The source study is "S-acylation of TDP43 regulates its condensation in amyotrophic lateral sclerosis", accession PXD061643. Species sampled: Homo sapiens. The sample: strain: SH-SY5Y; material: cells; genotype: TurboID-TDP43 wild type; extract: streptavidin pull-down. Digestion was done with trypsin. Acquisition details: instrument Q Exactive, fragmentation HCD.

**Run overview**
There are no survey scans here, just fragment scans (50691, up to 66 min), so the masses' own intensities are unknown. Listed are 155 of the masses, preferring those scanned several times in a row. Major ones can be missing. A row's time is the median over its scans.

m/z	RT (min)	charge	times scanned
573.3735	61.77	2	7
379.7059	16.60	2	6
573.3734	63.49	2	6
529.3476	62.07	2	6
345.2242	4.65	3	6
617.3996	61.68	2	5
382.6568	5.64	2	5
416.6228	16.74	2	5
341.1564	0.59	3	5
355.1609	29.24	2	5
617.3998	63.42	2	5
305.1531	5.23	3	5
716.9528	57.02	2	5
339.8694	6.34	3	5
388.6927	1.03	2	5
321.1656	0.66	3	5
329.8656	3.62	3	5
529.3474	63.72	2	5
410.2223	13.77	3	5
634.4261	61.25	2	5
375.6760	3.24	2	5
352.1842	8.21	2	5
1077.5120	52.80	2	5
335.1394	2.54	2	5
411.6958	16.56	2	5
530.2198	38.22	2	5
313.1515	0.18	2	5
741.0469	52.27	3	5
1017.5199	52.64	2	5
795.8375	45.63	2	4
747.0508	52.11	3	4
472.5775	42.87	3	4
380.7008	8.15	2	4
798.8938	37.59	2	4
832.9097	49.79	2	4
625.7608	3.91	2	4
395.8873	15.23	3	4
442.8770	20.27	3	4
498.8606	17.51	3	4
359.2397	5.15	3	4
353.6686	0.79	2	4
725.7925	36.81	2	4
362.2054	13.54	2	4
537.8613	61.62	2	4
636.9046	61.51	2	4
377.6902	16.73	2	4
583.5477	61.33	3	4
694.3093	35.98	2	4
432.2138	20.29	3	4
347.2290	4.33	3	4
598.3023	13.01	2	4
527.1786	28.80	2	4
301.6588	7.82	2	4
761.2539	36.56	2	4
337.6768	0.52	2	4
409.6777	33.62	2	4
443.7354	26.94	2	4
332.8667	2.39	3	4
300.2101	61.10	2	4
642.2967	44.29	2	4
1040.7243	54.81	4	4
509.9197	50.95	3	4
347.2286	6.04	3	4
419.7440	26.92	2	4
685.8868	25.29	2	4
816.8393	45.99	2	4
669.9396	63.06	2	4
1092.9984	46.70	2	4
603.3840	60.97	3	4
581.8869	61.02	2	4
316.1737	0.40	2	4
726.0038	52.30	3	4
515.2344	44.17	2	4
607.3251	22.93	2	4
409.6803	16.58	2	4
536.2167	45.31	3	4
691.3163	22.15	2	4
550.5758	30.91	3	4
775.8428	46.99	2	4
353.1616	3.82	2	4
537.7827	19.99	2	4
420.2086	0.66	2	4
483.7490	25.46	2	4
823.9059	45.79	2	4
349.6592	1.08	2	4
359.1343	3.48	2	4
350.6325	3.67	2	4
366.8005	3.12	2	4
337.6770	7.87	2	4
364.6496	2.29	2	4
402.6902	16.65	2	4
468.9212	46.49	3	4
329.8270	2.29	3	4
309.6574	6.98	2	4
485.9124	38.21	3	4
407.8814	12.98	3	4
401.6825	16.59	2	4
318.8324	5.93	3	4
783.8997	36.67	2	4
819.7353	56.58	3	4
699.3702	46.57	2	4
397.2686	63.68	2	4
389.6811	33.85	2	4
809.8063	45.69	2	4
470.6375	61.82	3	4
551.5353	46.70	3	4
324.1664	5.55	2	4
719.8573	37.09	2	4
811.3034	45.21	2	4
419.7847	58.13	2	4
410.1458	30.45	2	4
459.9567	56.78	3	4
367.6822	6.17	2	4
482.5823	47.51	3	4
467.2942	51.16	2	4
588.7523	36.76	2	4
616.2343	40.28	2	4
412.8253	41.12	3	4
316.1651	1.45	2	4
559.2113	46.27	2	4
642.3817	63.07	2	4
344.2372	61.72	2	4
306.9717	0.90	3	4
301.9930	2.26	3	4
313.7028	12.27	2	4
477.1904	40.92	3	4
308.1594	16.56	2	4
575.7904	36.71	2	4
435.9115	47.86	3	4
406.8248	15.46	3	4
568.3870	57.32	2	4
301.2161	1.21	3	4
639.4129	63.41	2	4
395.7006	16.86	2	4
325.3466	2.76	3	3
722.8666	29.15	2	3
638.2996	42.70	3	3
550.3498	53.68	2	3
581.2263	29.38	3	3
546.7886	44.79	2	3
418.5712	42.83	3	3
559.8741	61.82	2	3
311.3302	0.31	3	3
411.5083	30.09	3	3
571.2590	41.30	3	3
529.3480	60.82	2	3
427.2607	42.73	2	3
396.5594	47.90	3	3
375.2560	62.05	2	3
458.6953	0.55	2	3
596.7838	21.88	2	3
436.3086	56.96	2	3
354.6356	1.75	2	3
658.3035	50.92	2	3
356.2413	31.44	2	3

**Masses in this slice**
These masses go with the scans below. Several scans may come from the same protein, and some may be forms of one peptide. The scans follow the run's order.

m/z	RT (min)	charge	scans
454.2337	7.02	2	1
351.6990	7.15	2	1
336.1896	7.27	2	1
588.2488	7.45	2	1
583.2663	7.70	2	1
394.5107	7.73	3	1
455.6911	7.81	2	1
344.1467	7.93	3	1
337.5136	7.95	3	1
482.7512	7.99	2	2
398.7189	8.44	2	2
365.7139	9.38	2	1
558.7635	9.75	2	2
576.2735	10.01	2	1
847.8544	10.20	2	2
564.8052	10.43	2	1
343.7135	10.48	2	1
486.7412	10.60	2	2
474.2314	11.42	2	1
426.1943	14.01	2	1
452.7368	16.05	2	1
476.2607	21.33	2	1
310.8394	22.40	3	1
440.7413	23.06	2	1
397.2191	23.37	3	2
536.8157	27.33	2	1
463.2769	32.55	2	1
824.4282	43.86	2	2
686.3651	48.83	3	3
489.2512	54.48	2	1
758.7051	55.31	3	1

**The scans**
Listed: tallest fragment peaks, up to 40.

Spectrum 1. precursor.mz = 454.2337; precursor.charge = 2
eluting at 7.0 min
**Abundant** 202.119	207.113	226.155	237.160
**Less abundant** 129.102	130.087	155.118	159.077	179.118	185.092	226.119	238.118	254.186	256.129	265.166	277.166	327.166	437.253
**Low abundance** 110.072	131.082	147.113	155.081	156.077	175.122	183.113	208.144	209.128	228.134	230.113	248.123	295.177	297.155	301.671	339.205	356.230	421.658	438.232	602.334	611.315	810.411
Suggested sequence: PGAAPTEHK
Confidence in the match: 80%
Ions assigned: 147.11 (y1), 611.32 (y5), 810.41 (y8), 155.08 (b2), 226.12 (b3), 297.16 (b4), 129.10 (y1-H2O), 130.09 (y1-NH3), 110.07 (H immonium)

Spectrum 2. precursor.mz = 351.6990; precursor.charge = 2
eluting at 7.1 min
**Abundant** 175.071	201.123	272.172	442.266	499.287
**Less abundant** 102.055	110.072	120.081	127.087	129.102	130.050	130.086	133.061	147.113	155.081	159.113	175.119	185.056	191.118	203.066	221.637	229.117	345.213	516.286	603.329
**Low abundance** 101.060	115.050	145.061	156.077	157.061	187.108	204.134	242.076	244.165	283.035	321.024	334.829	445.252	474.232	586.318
Suggested sequence: VSAAAQR
Confidence in the match: 75%
Ions assigned: 175.12 (y1), 445.25 (y4), 516.29 (y5), 187.11 (b2), 159.11 (a2)

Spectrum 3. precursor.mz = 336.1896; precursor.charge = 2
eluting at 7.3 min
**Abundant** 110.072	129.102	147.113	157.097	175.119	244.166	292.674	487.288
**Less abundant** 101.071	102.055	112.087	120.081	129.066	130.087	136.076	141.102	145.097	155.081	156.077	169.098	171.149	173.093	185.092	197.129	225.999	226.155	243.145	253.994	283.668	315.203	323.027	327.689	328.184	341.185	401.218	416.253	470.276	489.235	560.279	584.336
Suggested sequence: SPATAPK
Confidence in the match: 99%
Ions assigned: 147.11 (y1), 244.17 (y2), 315.20 (y3), 416.25 (y4), 487.29 (y5), 584.34 (y6), 292.67 (y6 2+), 185.09 (b2), 129.10 (y1-H2O), 130.09 (y1-NH3), 226.16 (y2-H2O), 283.67 (y6-H2O 2+), 157.10 (a2), 141.10 (int. PA-CO), 145.10 (int. AT-CO), 155.08 (int. AT-H2O), 169.10 (int. PA), 173.09 (int. AT), 341.19 (int. PATA)

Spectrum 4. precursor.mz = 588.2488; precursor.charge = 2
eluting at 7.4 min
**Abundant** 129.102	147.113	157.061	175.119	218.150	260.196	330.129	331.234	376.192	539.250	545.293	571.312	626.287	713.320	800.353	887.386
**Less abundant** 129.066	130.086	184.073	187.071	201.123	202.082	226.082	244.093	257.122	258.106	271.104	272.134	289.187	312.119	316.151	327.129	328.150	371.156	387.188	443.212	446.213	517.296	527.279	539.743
Suggested sequence: GGSSSSSSYGSGR
Confidence in the match: 99%
Ions assigned: 175.12 (y1), 376.19 (y4), 626.29 (y6), 713.32 (y7), 800.35 (y8), 887.39 (y9), 202.08 (b3), 184.07 (b3-H2O), 271.10 (b4-H2O)

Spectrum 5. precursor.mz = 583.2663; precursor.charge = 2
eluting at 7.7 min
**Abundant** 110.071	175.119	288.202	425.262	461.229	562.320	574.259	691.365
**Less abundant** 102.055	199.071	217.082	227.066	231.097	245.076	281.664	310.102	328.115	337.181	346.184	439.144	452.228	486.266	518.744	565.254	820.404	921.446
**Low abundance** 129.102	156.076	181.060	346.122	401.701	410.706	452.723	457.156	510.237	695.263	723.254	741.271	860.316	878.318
Suggested sequence: EDTEEHHLR
Confidence in the match: 99%
Ions assigned: 175.12 (y1), 288.20 (y2), 425.26 (y3), 562.32 (y4), 281.66 (y4 2+), 691.37 (y5), 346.18 (y5 2+), 820.40 (y6), 410.71 (y6 2+), 921.45 (y7), 461.23 (y7 2+), 518.74 (y8 2+), 245.08 (b2), 346.12 (b3), 741.27 (b6), 878.32 (b7), 337.18 (y5-H2O 2+), 401.70 (y6-H2O 2+), 452.23 (y7-H2O 2+), 227.07 (b2-H2O), 328.12 (b3-H2O), 457.16 (b4-H2O), 723.25 (b6-H2O), 860.32 (b7-H2O), 102.06 (a1), 217.08 (a2), 574.26 (precursor-H2O 2+), 231.10 (int. TE), 110.07 (H immonium)

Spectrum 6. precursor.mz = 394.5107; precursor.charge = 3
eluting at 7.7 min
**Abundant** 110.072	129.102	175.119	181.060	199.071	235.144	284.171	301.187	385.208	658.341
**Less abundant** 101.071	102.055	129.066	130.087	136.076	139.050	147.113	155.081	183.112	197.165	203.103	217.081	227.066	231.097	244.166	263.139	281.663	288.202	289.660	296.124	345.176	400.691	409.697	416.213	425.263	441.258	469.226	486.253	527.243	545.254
Suggested sequence: EDTEEH[Oxidation]HLR
Confidence in the match: 35%
Alternatives: EDTEEHH[Oxidation]LR, 35%
Ions assigned (first sequence): 175.12 (y1), 288.20 (y2), 425.26 (y3), 289.66 (y4 2+), 469.23 (y7 2+), 345.18 (y5-H2O 2+), 409.70 (y6-H2O 2+), 227.07 (b2-H2O), 102.06 (a1), 217.08 (a2), 110.07 (H immonium)

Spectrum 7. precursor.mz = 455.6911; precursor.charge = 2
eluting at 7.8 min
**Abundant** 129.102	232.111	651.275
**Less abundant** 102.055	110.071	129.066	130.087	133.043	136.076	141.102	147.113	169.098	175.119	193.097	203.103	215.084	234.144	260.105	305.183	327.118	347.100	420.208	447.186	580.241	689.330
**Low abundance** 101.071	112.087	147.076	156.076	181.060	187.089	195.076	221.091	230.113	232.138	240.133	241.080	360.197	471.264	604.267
Suggested sequence: C[Carbamidomethyl]VAC[Carbamidomethyl]DASK
Confidence in the match: 99%
Ions assigned: 147.11 (y1), 234.14 (y2), 305.18 (y3), 420.21 (y4), 580.24 (y5), 651.28 (y6), 260.11 (b2), 129.10 (y1-H2O), 130.09 (y1-NH3), 133.04 (a1), 232.11 (a2), 347.10 (int. AC[Carbamidomethyl]D)

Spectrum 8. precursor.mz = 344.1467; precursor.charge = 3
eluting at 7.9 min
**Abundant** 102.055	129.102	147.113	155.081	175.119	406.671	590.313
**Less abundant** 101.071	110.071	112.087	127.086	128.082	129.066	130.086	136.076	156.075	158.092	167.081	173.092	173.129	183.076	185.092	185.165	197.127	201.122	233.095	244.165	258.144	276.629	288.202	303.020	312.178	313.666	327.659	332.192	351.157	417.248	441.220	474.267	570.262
Suggested sequence: EAEMEEHR
Confidence in the match: 99%
Ions assigned: 175.12 (y1), 312.18 (y2), 441.22 (y3), 570.26 (y4), 351.16 (y5 2+), 158.09 (y1-NH3), 276.63 (y4-H2O 2+), 406.67 (y6-H2O 2+), 183.08 (b2-H2O), 102.06 (a1), 173.09 (a2), 110.07 (H immonium), 112.09 (R-NH3 immonium)

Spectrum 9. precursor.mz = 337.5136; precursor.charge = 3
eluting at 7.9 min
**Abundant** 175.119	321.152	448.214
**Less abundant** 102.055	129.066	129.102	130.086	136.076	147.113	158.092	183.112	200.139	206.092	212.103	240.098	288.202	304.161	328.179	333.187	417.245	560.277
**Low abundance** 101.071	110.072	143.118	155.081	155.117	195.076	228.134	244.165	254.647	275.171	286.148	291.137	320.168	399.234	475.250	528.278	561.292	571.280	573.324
Suggested sequence: VEHAVAEGAK
Confidence in the match: 90%
Ions assigned: 147.11 (y1), 275.17 (y3), 475.25 (y5), 304.16 (b6 2+), 129.10 (y1-H2O), 130.09 (y1-NH3), 200.14 (y2-H2O), 102.06 (E immonium), 110.07 (H immonium)

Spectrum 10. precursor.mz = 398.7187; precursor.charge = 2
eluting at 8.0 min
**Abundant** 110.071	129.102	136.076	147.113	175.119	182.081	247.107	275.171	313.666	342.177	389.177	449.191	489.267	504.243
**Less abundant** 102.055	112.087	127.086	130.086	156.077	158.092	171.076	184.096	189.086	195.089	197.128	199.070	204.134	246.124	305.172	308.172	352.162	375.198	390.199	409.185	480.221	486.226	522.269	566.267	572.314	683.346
Suggested sequence: IHGVNEK
Confidence in the match: 45%
Alternatives: IGHVNEK, 45%
Ions assigned (first sequence): 147.11 (y1), 390.20 (y3), 489.27 (y4), 683.35 (y6), 342.18 (y6 2+), 308.17 (b3), 129.10 (y1-H2O), 130.09 (y1-NH3), 102.06 (E immonium), 110.07 (H immonium)

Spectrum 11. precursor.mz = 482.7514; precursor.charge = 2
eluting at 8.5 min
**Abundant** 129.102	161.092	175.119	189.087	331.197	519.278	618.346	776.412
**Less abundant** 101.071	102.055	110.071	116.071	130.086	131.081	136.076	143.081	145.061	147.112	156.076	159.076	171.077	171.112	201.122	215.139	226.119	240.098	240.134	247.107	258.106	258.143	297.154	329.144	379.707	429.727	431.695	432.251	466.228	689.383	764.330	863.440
Suggested sequence: TSSAVSTPSK
Confidence in the match: 99%
Ions assigned: 147.11 (y1), 331.20 (y3), 432.25 (y4), 519.28 (y5), 618.35 (y6), 689.38 (y7), 776.41 (y8), 863.44 (y9), 189.09 (b2), 129.10 (y1-H2O), 130.09 (y1-NH3), 379.71 (y8-H2O 2+), 171.08 (b2-H2O), 258.11 (b3-H2O), 329.14 (b4-H2O), 161.09 (a2), 131.08 (int. SA-CO), 159.08 (int. SA), 171.11 (int. AV), 240.13 (int. SAV-H2O), 258.14 (int. SAV)

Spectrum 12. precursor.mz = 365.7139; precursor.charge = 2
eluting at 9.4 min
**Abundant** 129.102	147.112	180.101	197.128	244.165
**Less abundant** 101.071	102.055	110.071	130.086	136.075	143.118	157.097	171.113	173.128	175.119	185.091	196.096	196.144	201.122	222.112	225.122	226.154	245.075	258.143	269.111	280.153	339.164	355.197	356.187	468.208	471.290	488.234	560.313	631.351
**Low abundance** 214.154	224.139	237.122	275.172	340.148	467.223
Suggested sequence: VASIQGR
Confidence in the match: 45%
Ions assigned: 175.12 (y1), 560.31 (y5), 631.35 (y6), 171.11 (b2), 258.14 (b3), 143.12 (a2), 101.07 (Q immonium)

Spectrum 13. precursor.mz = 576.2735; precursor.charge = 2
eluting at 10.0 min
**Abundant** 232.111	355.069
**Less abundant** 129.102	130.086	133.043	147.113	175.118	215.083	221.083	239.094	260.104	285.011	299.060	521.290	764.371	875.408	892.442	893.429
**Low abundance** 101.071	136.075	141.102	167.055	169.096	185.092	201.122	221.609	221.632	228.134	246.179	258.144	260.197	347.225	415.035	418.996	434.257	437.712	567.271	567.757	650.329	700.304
Suggested sequence: C[Carbamidomethyl]VQNESSSLK
Confidence in the match: 99%
Ions assigned: 147.11 (y1), 260.20 (y2), 347.23 (y3), 434.26 (y4), 521.29 (y5), 650.33 (y6), 764.37 (y7), 892.44 (y8), 260.10 (b2), 129.10 (y1-H2O), 130.09 (y1-NH3), 875.41 (y8-NH3), 437.71 (y8-H2O 2+), 133.04 (a1), 232.11 (a2), 567.27 (precursor-H2O 2+), 567.76 (precursor-NH3 2+), 201.12 (int. SL), 228.13 (int. VQ), 101.07 (Q immonium)

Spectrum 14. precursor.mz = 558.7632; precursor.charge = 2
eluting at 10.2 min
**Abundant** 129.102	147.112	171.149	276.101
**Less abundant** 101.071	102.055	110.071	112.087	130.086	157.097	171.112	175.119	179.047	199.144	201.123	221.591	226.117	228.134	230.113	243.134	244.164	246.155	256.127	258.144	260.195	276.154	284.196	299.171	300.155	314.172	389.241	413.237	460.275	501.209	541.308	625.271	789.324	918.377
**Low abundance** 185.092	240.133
Suggested sequence: VVEC[Carbamidomethyl]KPQPC[Carbamidomethyl]
Confidence in the match: 99%
Ions assigned: 179.05 (y1), 276.10 (y2), 501.21 (y4), 789.32 (y6), 918.38 (y7), 199.14 (b2), 171.15 (a2), 101.07 (Q immonium), 102.06 (E immonium)

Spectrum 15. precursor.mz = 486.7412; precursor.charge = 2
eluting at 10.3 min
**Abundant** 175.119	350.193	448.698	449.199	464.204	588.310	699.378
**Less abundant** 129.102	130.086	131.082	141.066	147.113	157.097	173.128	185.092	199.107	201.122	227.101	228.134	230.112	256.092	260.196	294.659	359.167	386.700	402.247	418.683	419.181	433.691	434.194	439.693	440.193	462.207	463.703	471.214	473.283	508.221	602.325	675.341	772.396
Suggested sequence: ASDPEAGVAR
Confidence in the match: 99%
Ions assigned: 175.12 (y1), 402.25 (y4), 473.28 (y5), 602.33 (y6), 699.38 (y7), 350.19 (y7 2+), 141.07 (b2-H2O), 256.09 (b3-H2O), 131.08 (a2), 228.13 (int. AGV)

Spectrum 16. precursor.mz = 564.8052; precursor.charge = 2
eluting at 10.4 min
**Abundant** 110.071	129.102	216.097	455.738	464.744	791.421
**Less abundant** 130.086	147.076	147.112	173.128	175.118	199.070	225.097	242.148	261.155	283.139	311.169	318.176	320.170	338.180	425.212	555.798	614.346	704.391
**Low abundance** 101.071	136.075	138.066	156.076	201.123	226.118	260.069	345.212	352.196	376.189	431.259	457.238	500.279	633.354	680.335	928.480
Suggested sequence: SLHSATTIGNK
Confidence in the match: 99%
Ions assigned: 147.11 (y1), 261.16 (y2), 318.18 (y3), 431.26 (y4), 633.35 (y6), 704.39 (y7), 791.42 (y8), 928.48 (y9), 464.74 (y9 2+), 201.12 (b2), 338.18 (b3), 425.21 (b4), 129.10 (y1-H2O), 130.09 (y1-NH3), 455.74 (y9-H2O 2+), 320.17 (b3-H2O), 680.34 (b7-H2O), 173.13 (a2), 555.80 (precursor-H2O 2+), 225.10 (int. HS), 110.07 (H immonium)

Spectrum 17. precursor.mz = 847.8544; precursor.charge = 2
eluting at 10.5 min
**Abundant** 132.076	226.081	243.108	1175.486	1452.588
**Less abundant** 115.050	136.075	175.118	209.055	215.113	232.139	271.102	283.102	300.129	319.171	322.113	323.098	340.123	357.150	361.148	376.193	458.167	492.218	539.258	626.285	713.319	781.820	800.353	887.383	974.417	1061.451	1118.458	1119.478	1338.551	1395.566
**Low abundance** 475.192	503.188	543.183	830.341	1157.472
Relative to scan 4, this peptide measures about 519.21 Da heavier. Recurring here: scan 4's y1, y4, y6, y7, y8 and y9.
Suggested sequence: NQGGYGGSSSSSSYGSGR
Confidence in the match: 99%
Ions assigned: 175.12 (y1), 232.14 (y2), 319.17 (y3), 376.19 (y4), 539.26 (y5), 626.29 (y6), 713.32 (y7), 800.35 (y8), 887.38 (y9), 974.42 (y10), 1061.45 (y11), 1118.46 (y12), 1175.49 (y13), 1338.55 (y14), 1395.57 (y15), 1452.59 (y16), 243.11 (b2), 300.13 (b3), 357.15 (b4), 1157.47 (y13-H2O), 781.82 (y17-H2O 2+), 226.08 (b2-NH3), 283.10 (b3-NH3), 340.12 (b4-NH3), 503.19 (b5-NH3), 215.11 (a2), 115.05 (int. GG), 136.08 (Y immonium)

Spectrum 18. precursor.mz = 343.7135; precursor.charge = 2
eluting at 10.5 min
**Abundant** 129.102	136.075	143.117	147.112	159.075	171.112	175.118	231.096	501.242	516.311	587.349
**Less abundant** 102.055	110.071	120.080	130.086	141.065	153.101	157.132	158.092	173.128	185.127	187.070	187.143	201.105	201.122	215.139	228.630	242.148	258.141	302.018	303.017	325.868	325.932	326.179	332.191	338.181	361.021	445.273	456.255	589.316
Suggested sequence: VAALGQK
Confidence in the match: 98%
Ions assigned: 147.11 (y1), 332.19 (y3), 445.27 (y4), 516.31 (y5), 587.35 (y6), 171.11 (b2), 242.15 (b3), 129.10 (y1-H2O), 130.09 (y1-NH3), 258.14 (y2-NH3), 153.10 (b2-H2O), 143.12 (a2)

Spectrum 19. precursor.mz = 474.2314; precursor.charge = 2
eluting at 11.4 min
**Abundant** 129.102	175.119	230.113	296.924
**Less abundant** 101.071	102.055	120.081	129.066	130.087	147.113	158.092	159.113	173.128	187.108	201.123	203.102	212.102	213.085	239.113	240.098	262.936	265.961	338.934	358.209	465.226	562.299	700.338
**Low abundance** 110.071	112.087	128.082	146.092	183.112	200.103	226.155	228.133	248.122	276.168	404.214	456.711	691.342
Suggested sequence: QQEGFKPN
Confidence in the match: 99%
Ions assigned: 230.11 (y2), 358.21 (y3), 562.30 (y5), 691.34 (y6), 212.10 (y2-H2O), 213.09 (y2-NH3), 239.11 (b2-H2O), 240.10 (b2-NH3), 700.34 (b6-H2O), 101.07 (a1), 465.23 (precursor-H2O 2+), 102.06 (E immonium), 120.08 (F immonium)

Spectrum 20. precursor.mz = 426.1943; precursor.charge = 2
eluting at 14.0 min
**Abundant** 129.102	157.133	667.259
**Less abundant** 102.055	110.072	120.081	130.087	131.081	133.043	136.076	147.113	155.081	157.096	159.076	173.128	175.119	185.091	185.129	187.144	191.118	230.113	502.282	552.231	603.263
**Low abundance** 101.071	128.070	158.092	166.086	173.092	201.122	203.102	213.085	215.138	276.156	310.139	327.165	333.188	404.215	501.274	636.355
Suggested sequence: ALDEM[Oxidation]EK
Confidence in the match: 99%
Ions assigned: 147.11 (y1), 276.16 (y2), 552.23 (y4), 667.26 (y5), 185.13 (b2), 129.10 (y1-H2O), 130.09 (y1-NH3), 603.26 (y5-CH4SO), 157.13 (a2), 102.06 (E immonium)

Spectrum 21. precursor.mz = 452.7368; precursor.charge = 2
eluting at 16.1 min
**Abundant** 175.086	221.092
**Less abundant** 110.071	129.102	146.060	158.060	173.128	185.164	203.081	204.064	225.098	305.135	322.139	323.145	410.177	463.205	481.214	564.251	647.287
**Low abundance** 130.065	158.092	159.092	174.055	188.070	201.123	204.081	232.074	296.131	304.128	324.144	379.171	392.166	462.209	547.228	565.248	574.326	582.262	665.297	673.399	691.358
Suggested sequence: C[Carbamidomethyl]AVAINTR
Confidence in the match: 40%
Ions assigned: 574.33 (y5), 673.40 (y6), 232.07 (b2), 158.09 (y1-NH3), 204.08 (a2)

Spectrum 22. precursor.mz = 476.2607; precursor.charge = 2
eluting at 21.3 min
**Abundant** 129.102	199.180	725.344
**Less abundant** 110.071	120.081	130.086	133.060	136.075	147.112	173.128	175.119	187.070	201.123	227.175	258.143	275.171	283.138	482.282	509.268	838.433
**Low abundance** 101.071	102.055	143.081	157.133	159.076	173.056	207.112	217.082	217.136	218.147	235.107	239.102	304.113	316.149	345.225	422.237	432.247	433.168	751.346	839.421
Suggested sequence: IISESFQK
Confidence in the match: 99%
Ions assigned: 147.11 (y1), 275.17 (y2), 422.24 (y3), 509.27 (y4), 725.34 (y6), 838.43 (y7), 227.18 (b2), 129.10 (y1-H2O), 130.09 (y1-NH3), 258.14 (y2-NH3), 199.18 (a2), 173.13 (int. IS-CO), 201.12 (int. IS), 207.11 (int. SF-CO), 217.08 (int. SE), 235.11 (int. SF), 304.11 (int. SES), 101.07 (Q immonium), 102.06 (E immonium), 120.08 (F immonium)

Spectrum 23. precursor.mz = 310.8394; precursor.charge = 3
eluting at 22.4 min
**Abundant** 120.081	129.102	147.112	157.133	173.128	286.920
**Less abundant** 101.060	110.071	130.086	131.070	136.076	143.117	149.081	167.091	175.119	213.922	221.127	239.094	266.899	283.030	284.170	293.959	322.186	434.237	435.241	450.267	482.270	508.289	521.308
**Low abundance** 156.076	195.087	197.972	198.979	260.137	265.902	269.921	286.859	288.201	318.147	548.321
Suggested sequence: TFSIPTHK
Confidence in the match: 50%
Ions assigned: 147.11 (y1), 284.17 (y2), 482.27 (y4), 129.10 (y1-H2O), 130.09 (y1-NH3), 318.15 (b3-H2O), 221.13 (a2), 110.07 (H immonium), 120.08 (F immonium)

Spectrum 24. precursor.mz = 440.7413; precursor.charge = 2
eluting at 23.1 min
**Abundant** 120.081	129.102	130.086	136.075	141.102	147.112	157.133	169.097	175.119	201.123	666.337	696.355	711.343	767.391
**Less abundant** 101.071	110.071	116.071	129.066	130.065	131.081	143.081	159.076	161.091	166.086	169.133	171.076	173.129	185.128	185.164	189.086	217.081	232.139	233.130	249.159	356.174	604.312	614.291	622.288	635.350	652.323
Suggested sequence: LAGSEYLK
Confidence in the match: 65%
Ions assigned: 147.11 (y1), 696.36 (y6), 767.39 (y7), 185.13 (b2), 129.10 (y1-H2O), 130.09 (y1-NH3), 157.13 (a2), 136.08 (Y immonium)

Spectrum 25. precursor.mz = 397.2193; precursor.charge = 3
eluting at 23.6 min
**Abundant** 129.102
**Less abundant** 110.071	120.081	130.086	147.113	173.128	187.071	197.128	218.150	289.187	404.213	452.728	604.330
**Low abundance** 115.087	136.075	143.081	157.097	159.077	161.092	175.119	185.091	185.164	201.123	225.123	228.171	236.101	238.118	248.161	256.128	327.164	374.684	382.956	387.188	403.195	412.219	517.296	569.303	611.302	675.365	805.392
Suggested sequence: VPFTDLLDAAK
Confidence in the match: 99%
Ions assigned: 147.11 (y1), 218.15 (y2), 289.19 (y3), 404.21 (y4), 517.30 (y5), 197.13 (b2), 129.10 (y1-H2O), 130.09 (y1-NH3), 201.12 (y2-NH3), 387.19 (y4-NH3), 120.08 (F immonium)

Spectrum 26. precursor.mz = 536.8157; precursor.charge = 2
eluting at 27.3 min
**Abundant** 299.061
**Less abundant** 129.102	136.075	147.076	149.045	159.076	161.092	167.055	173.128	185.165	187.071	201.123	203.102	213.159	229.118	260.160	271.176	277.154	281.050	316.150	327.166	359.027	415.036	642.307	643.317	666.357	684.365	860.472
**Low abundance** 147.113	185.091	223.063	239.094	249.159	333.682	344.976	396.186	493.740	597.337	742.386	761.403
Suggested sequence: VIVTEEAIAK
Confidence in the match: 85%
Ions assigned: 147.11 (y1), 761.40 (y7), 860.47 (y8), 213.16 (b2), 129.10 (y1-H2O), 201.12 (y2-NH3), 185.17 (a2)

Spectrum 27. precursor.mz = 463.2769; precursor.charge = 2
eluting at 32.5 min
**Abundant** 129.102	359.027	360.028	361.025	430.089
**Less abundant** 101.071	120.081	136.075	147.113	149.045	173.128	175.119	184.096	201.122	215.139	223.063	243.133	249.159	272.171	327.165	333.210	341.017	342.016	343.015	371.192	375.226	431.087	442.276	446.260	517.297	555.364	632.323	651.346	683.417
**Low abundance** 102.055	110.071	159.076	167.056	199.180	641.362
Suggested sequence: LEQLGIPR
Confidence in the match: 99%
Ions assigned: 175.12 (y1), 272.17 (y2), 442.28 (y4), 555.36 (y5), 683.42 (y6), 243.13 (b2), 371.19 (b3), 215.14 (a2), 101.07 (Q immonium), 102.06 (E immonium)

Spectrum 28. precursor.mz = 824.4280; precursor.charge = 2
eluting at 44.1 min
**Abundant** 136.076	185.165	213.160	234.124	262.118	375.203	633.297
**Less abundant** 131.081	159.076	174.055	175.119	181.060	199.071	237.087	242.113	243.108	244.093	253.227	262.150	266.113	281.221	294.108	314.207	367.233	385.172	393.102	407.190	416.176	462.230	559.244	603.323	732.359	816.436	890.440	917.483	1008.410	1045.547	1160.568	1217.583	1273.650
Suggested sequence: NFILDQTNVSAAAQR
Confidence in the match: 99%
Ions assigned: 175.12 (y1), 816.44 (y8), 917.48 (y9), 1160.57 (y11), 1273.65 (y12), 262.12 (b2), 375.20 (b3), 234.12 (a2)

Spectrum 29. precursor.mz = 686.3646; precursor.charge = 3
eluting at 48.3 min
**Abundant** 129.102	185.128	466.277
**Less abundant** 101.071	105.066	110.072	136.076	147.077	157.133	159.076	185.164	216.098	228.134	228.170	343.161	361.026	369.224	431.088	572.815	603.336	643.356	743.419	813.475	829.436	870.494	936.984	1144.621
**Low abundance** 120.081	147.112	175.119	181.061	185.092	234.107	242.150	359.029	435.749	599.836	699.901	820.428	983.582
Suggested sequence: LASQGDSISSQLGPIHPPPR
Confidence in the match: 99%
Ions assigned: 175.12 (y1), 369.22 (y3), 466.28 (y4), 603.34 (y5), 813.48 (y7), 870.49 (y8), 435.75 (y8 2+), 983.58 (y9), 599.84 (y11 2+), 643.36 (y12 2+), 699.90 (y13 2+), 743.42 (y14 2+), 829.44 (y16 2+), 936.98 (y18 2+), 185.13 (b2), 820.43 (y16-H2O 2+), 157.13 (a2), 159.08 (int. AS), 216.10 (int. SQ), 242.15 (int. QL), 101.07 (Q immonium), 110.07 (H immonium)

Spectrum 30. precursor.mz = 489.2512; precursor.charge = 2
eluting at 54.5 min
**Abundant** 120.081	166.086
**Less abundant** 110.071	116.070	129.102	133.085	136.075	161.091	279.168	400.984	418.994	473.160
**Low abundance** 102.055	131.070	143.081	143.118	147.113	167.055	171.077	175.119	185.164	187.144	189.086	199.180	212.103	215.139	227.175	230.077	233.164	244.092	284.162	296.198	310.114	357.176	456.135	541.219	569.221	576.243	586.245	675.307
Suggested sequence: DNNELLLF
Confidence in the match: 98%
Ions assigned: 166.09 (y1), 279.17 (y2), 230.08 (b2), 473.16 (b4), 586.25 (b5), 456.14 (b4-NH3), 569.22 (b5-NH3), 199.18 (int. LL-CO), 227.18 (int. LL), 244.09 (int. NE), 357.18 (int. NEL), 102.06 (E immonium), 120.08 (F immonium)

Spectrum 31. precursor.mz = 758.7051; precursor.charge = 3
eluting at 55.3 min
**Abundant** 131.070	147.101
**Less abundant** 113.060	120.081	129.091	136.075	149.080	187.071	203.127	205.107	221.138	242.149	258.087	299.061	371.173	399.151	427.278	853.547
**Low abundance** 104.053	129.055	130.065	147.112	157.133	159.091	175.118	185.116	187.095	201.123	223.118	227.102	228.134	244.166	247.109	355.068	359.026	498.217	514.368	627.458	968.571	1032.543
Suggested sequence: GEASEDLC[Carbamidomethyl]EMALDPELLLLR
Confidence in the match: 90%
Ions assigned: 175.12 (y1), 514.37 (y4), 627.46 (y5), 853.55 (y7), 427.28 (y7 2+), 968.57 (y8), 187.07 (b2), 104.05 (M immonium)

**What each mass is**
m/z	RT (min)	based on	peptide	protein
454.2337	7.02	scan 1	PGAAPTEHK (uncertain)	CCAR2, if the peptide is right
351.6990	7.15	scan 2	VSAAAQR (uncertain)	HNRNPU, if the peptide is right
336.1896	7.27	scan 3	SPATAPK	ARHGAP1
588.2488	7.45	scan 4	GGSSSSSSYGSGR	HNRNPA1 (or a close relative)
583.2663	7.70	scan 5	EDTEEHHLR	HNRNPA1 (or a close relative)
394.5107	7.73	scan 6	EDTEEH[Oxidation]HLR (only a guess)	HNRNPA1 (or a close relative), if the peptide is right
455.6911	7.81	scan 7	C[Carbamidomethyl]VAC[Carbamidomethyl]DASK	RANBP2
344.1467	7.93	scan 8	EAEMEEHR	EIF4G1
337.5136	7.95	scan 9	VEHAVAEGAK	PKN1
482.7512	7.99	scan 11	TSSAVSTPSK	RBM27
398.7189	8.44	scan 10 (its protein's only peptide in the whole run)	IHGVNEK (only a guess)	PM20D1, if the peptide is right (rests on one peptide)
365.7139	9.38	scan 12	VASIQGR (only a guess)	RBM33, if the peptide is right
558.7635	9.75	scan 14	VVEC[Carbamidomethyl]KPQPC[Carbamidomethyl]	RBM33
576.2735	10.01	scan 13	C[Carbamidomethyl]VQNESSSLK	RANBP2
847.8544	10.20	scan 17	NQGGYGGSSSSSSYGSGR	HNRNPA1 (or a close relative)
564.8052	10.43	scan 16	SLHSATTIGNK	HCFC1
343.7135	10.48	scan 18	VAALGQK	CCAR2
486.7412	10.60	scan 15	ASDPEAGVAR	DDX56
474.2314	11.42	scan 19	QQEGFKPN	PSPC1
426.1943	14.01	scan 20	ALDEM[Oxidation]EK	PSPC1
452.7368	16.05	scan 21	C[Carbamidomethyl]AVAINTR (only a guess)	HCFC1, if the peptide is right
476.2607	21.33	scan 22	IISESFQK	CCT4
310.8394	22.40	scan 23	TFSIPTHK (uncertain)	KHSRP, if the peptide is right
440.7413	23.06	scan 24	LAGSEYLK (uncertain)	EIF3D, if the peptide is right
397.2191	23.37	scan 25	VPFTDLLDAAK	AMPD2
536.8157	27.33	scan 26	VIVTEEAIAK	AARS1
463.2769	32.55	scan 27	LEQLGIPR	ARHGAP1
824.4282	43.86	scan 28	NFILDQTNVSAAAQR	HNRNPU
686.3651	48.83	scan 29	LASQGDSISSQLGPIHPPPR	KHSRP
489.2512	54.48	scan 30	DNNELLLF	MCM2
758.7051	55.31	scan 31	GEASEDLC[Carbamidomethyl]EMALDPELLLLR	CCAR2

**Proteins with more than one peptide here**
- Scans 3 and 27: 2 peptides of Rho GTPase-activating protein 1 (ARHGAP1, Q07960). These scans cover residues 201-208 and 223-229 of its 439 residues.
- Scans 4, 5 and 17: 3 peptides of Heterogeneous nuclear ribonucleoprotein A1 (HNRNPA1, P09651). These scans cover residues 114-122 and 353-370 of its 372 residues. Each could also come from a close relative. Scan 6 may belong here too.
- Scans 7 and 13: 2 peptides of E3 SUMO-protein ligase RanBP2 (RANBP2, P49792). These scans cover residues 1791-1808 of its 3224 residues.
- Scans 18 and 31: 2 peptides of Cell cycle and apoptosis regulator protein 2 (CCAR2, Q8N163). These scans cover residues 132-138 and 637-656 of its 923 residues. Scan 1 may belong here too.
- Scans 19 and 20: 2 peptides of Paraspeckle component 1 (PSPC1, Q8WXF1). These scans cover residues 281-287 and 375-382 of its 523 residues.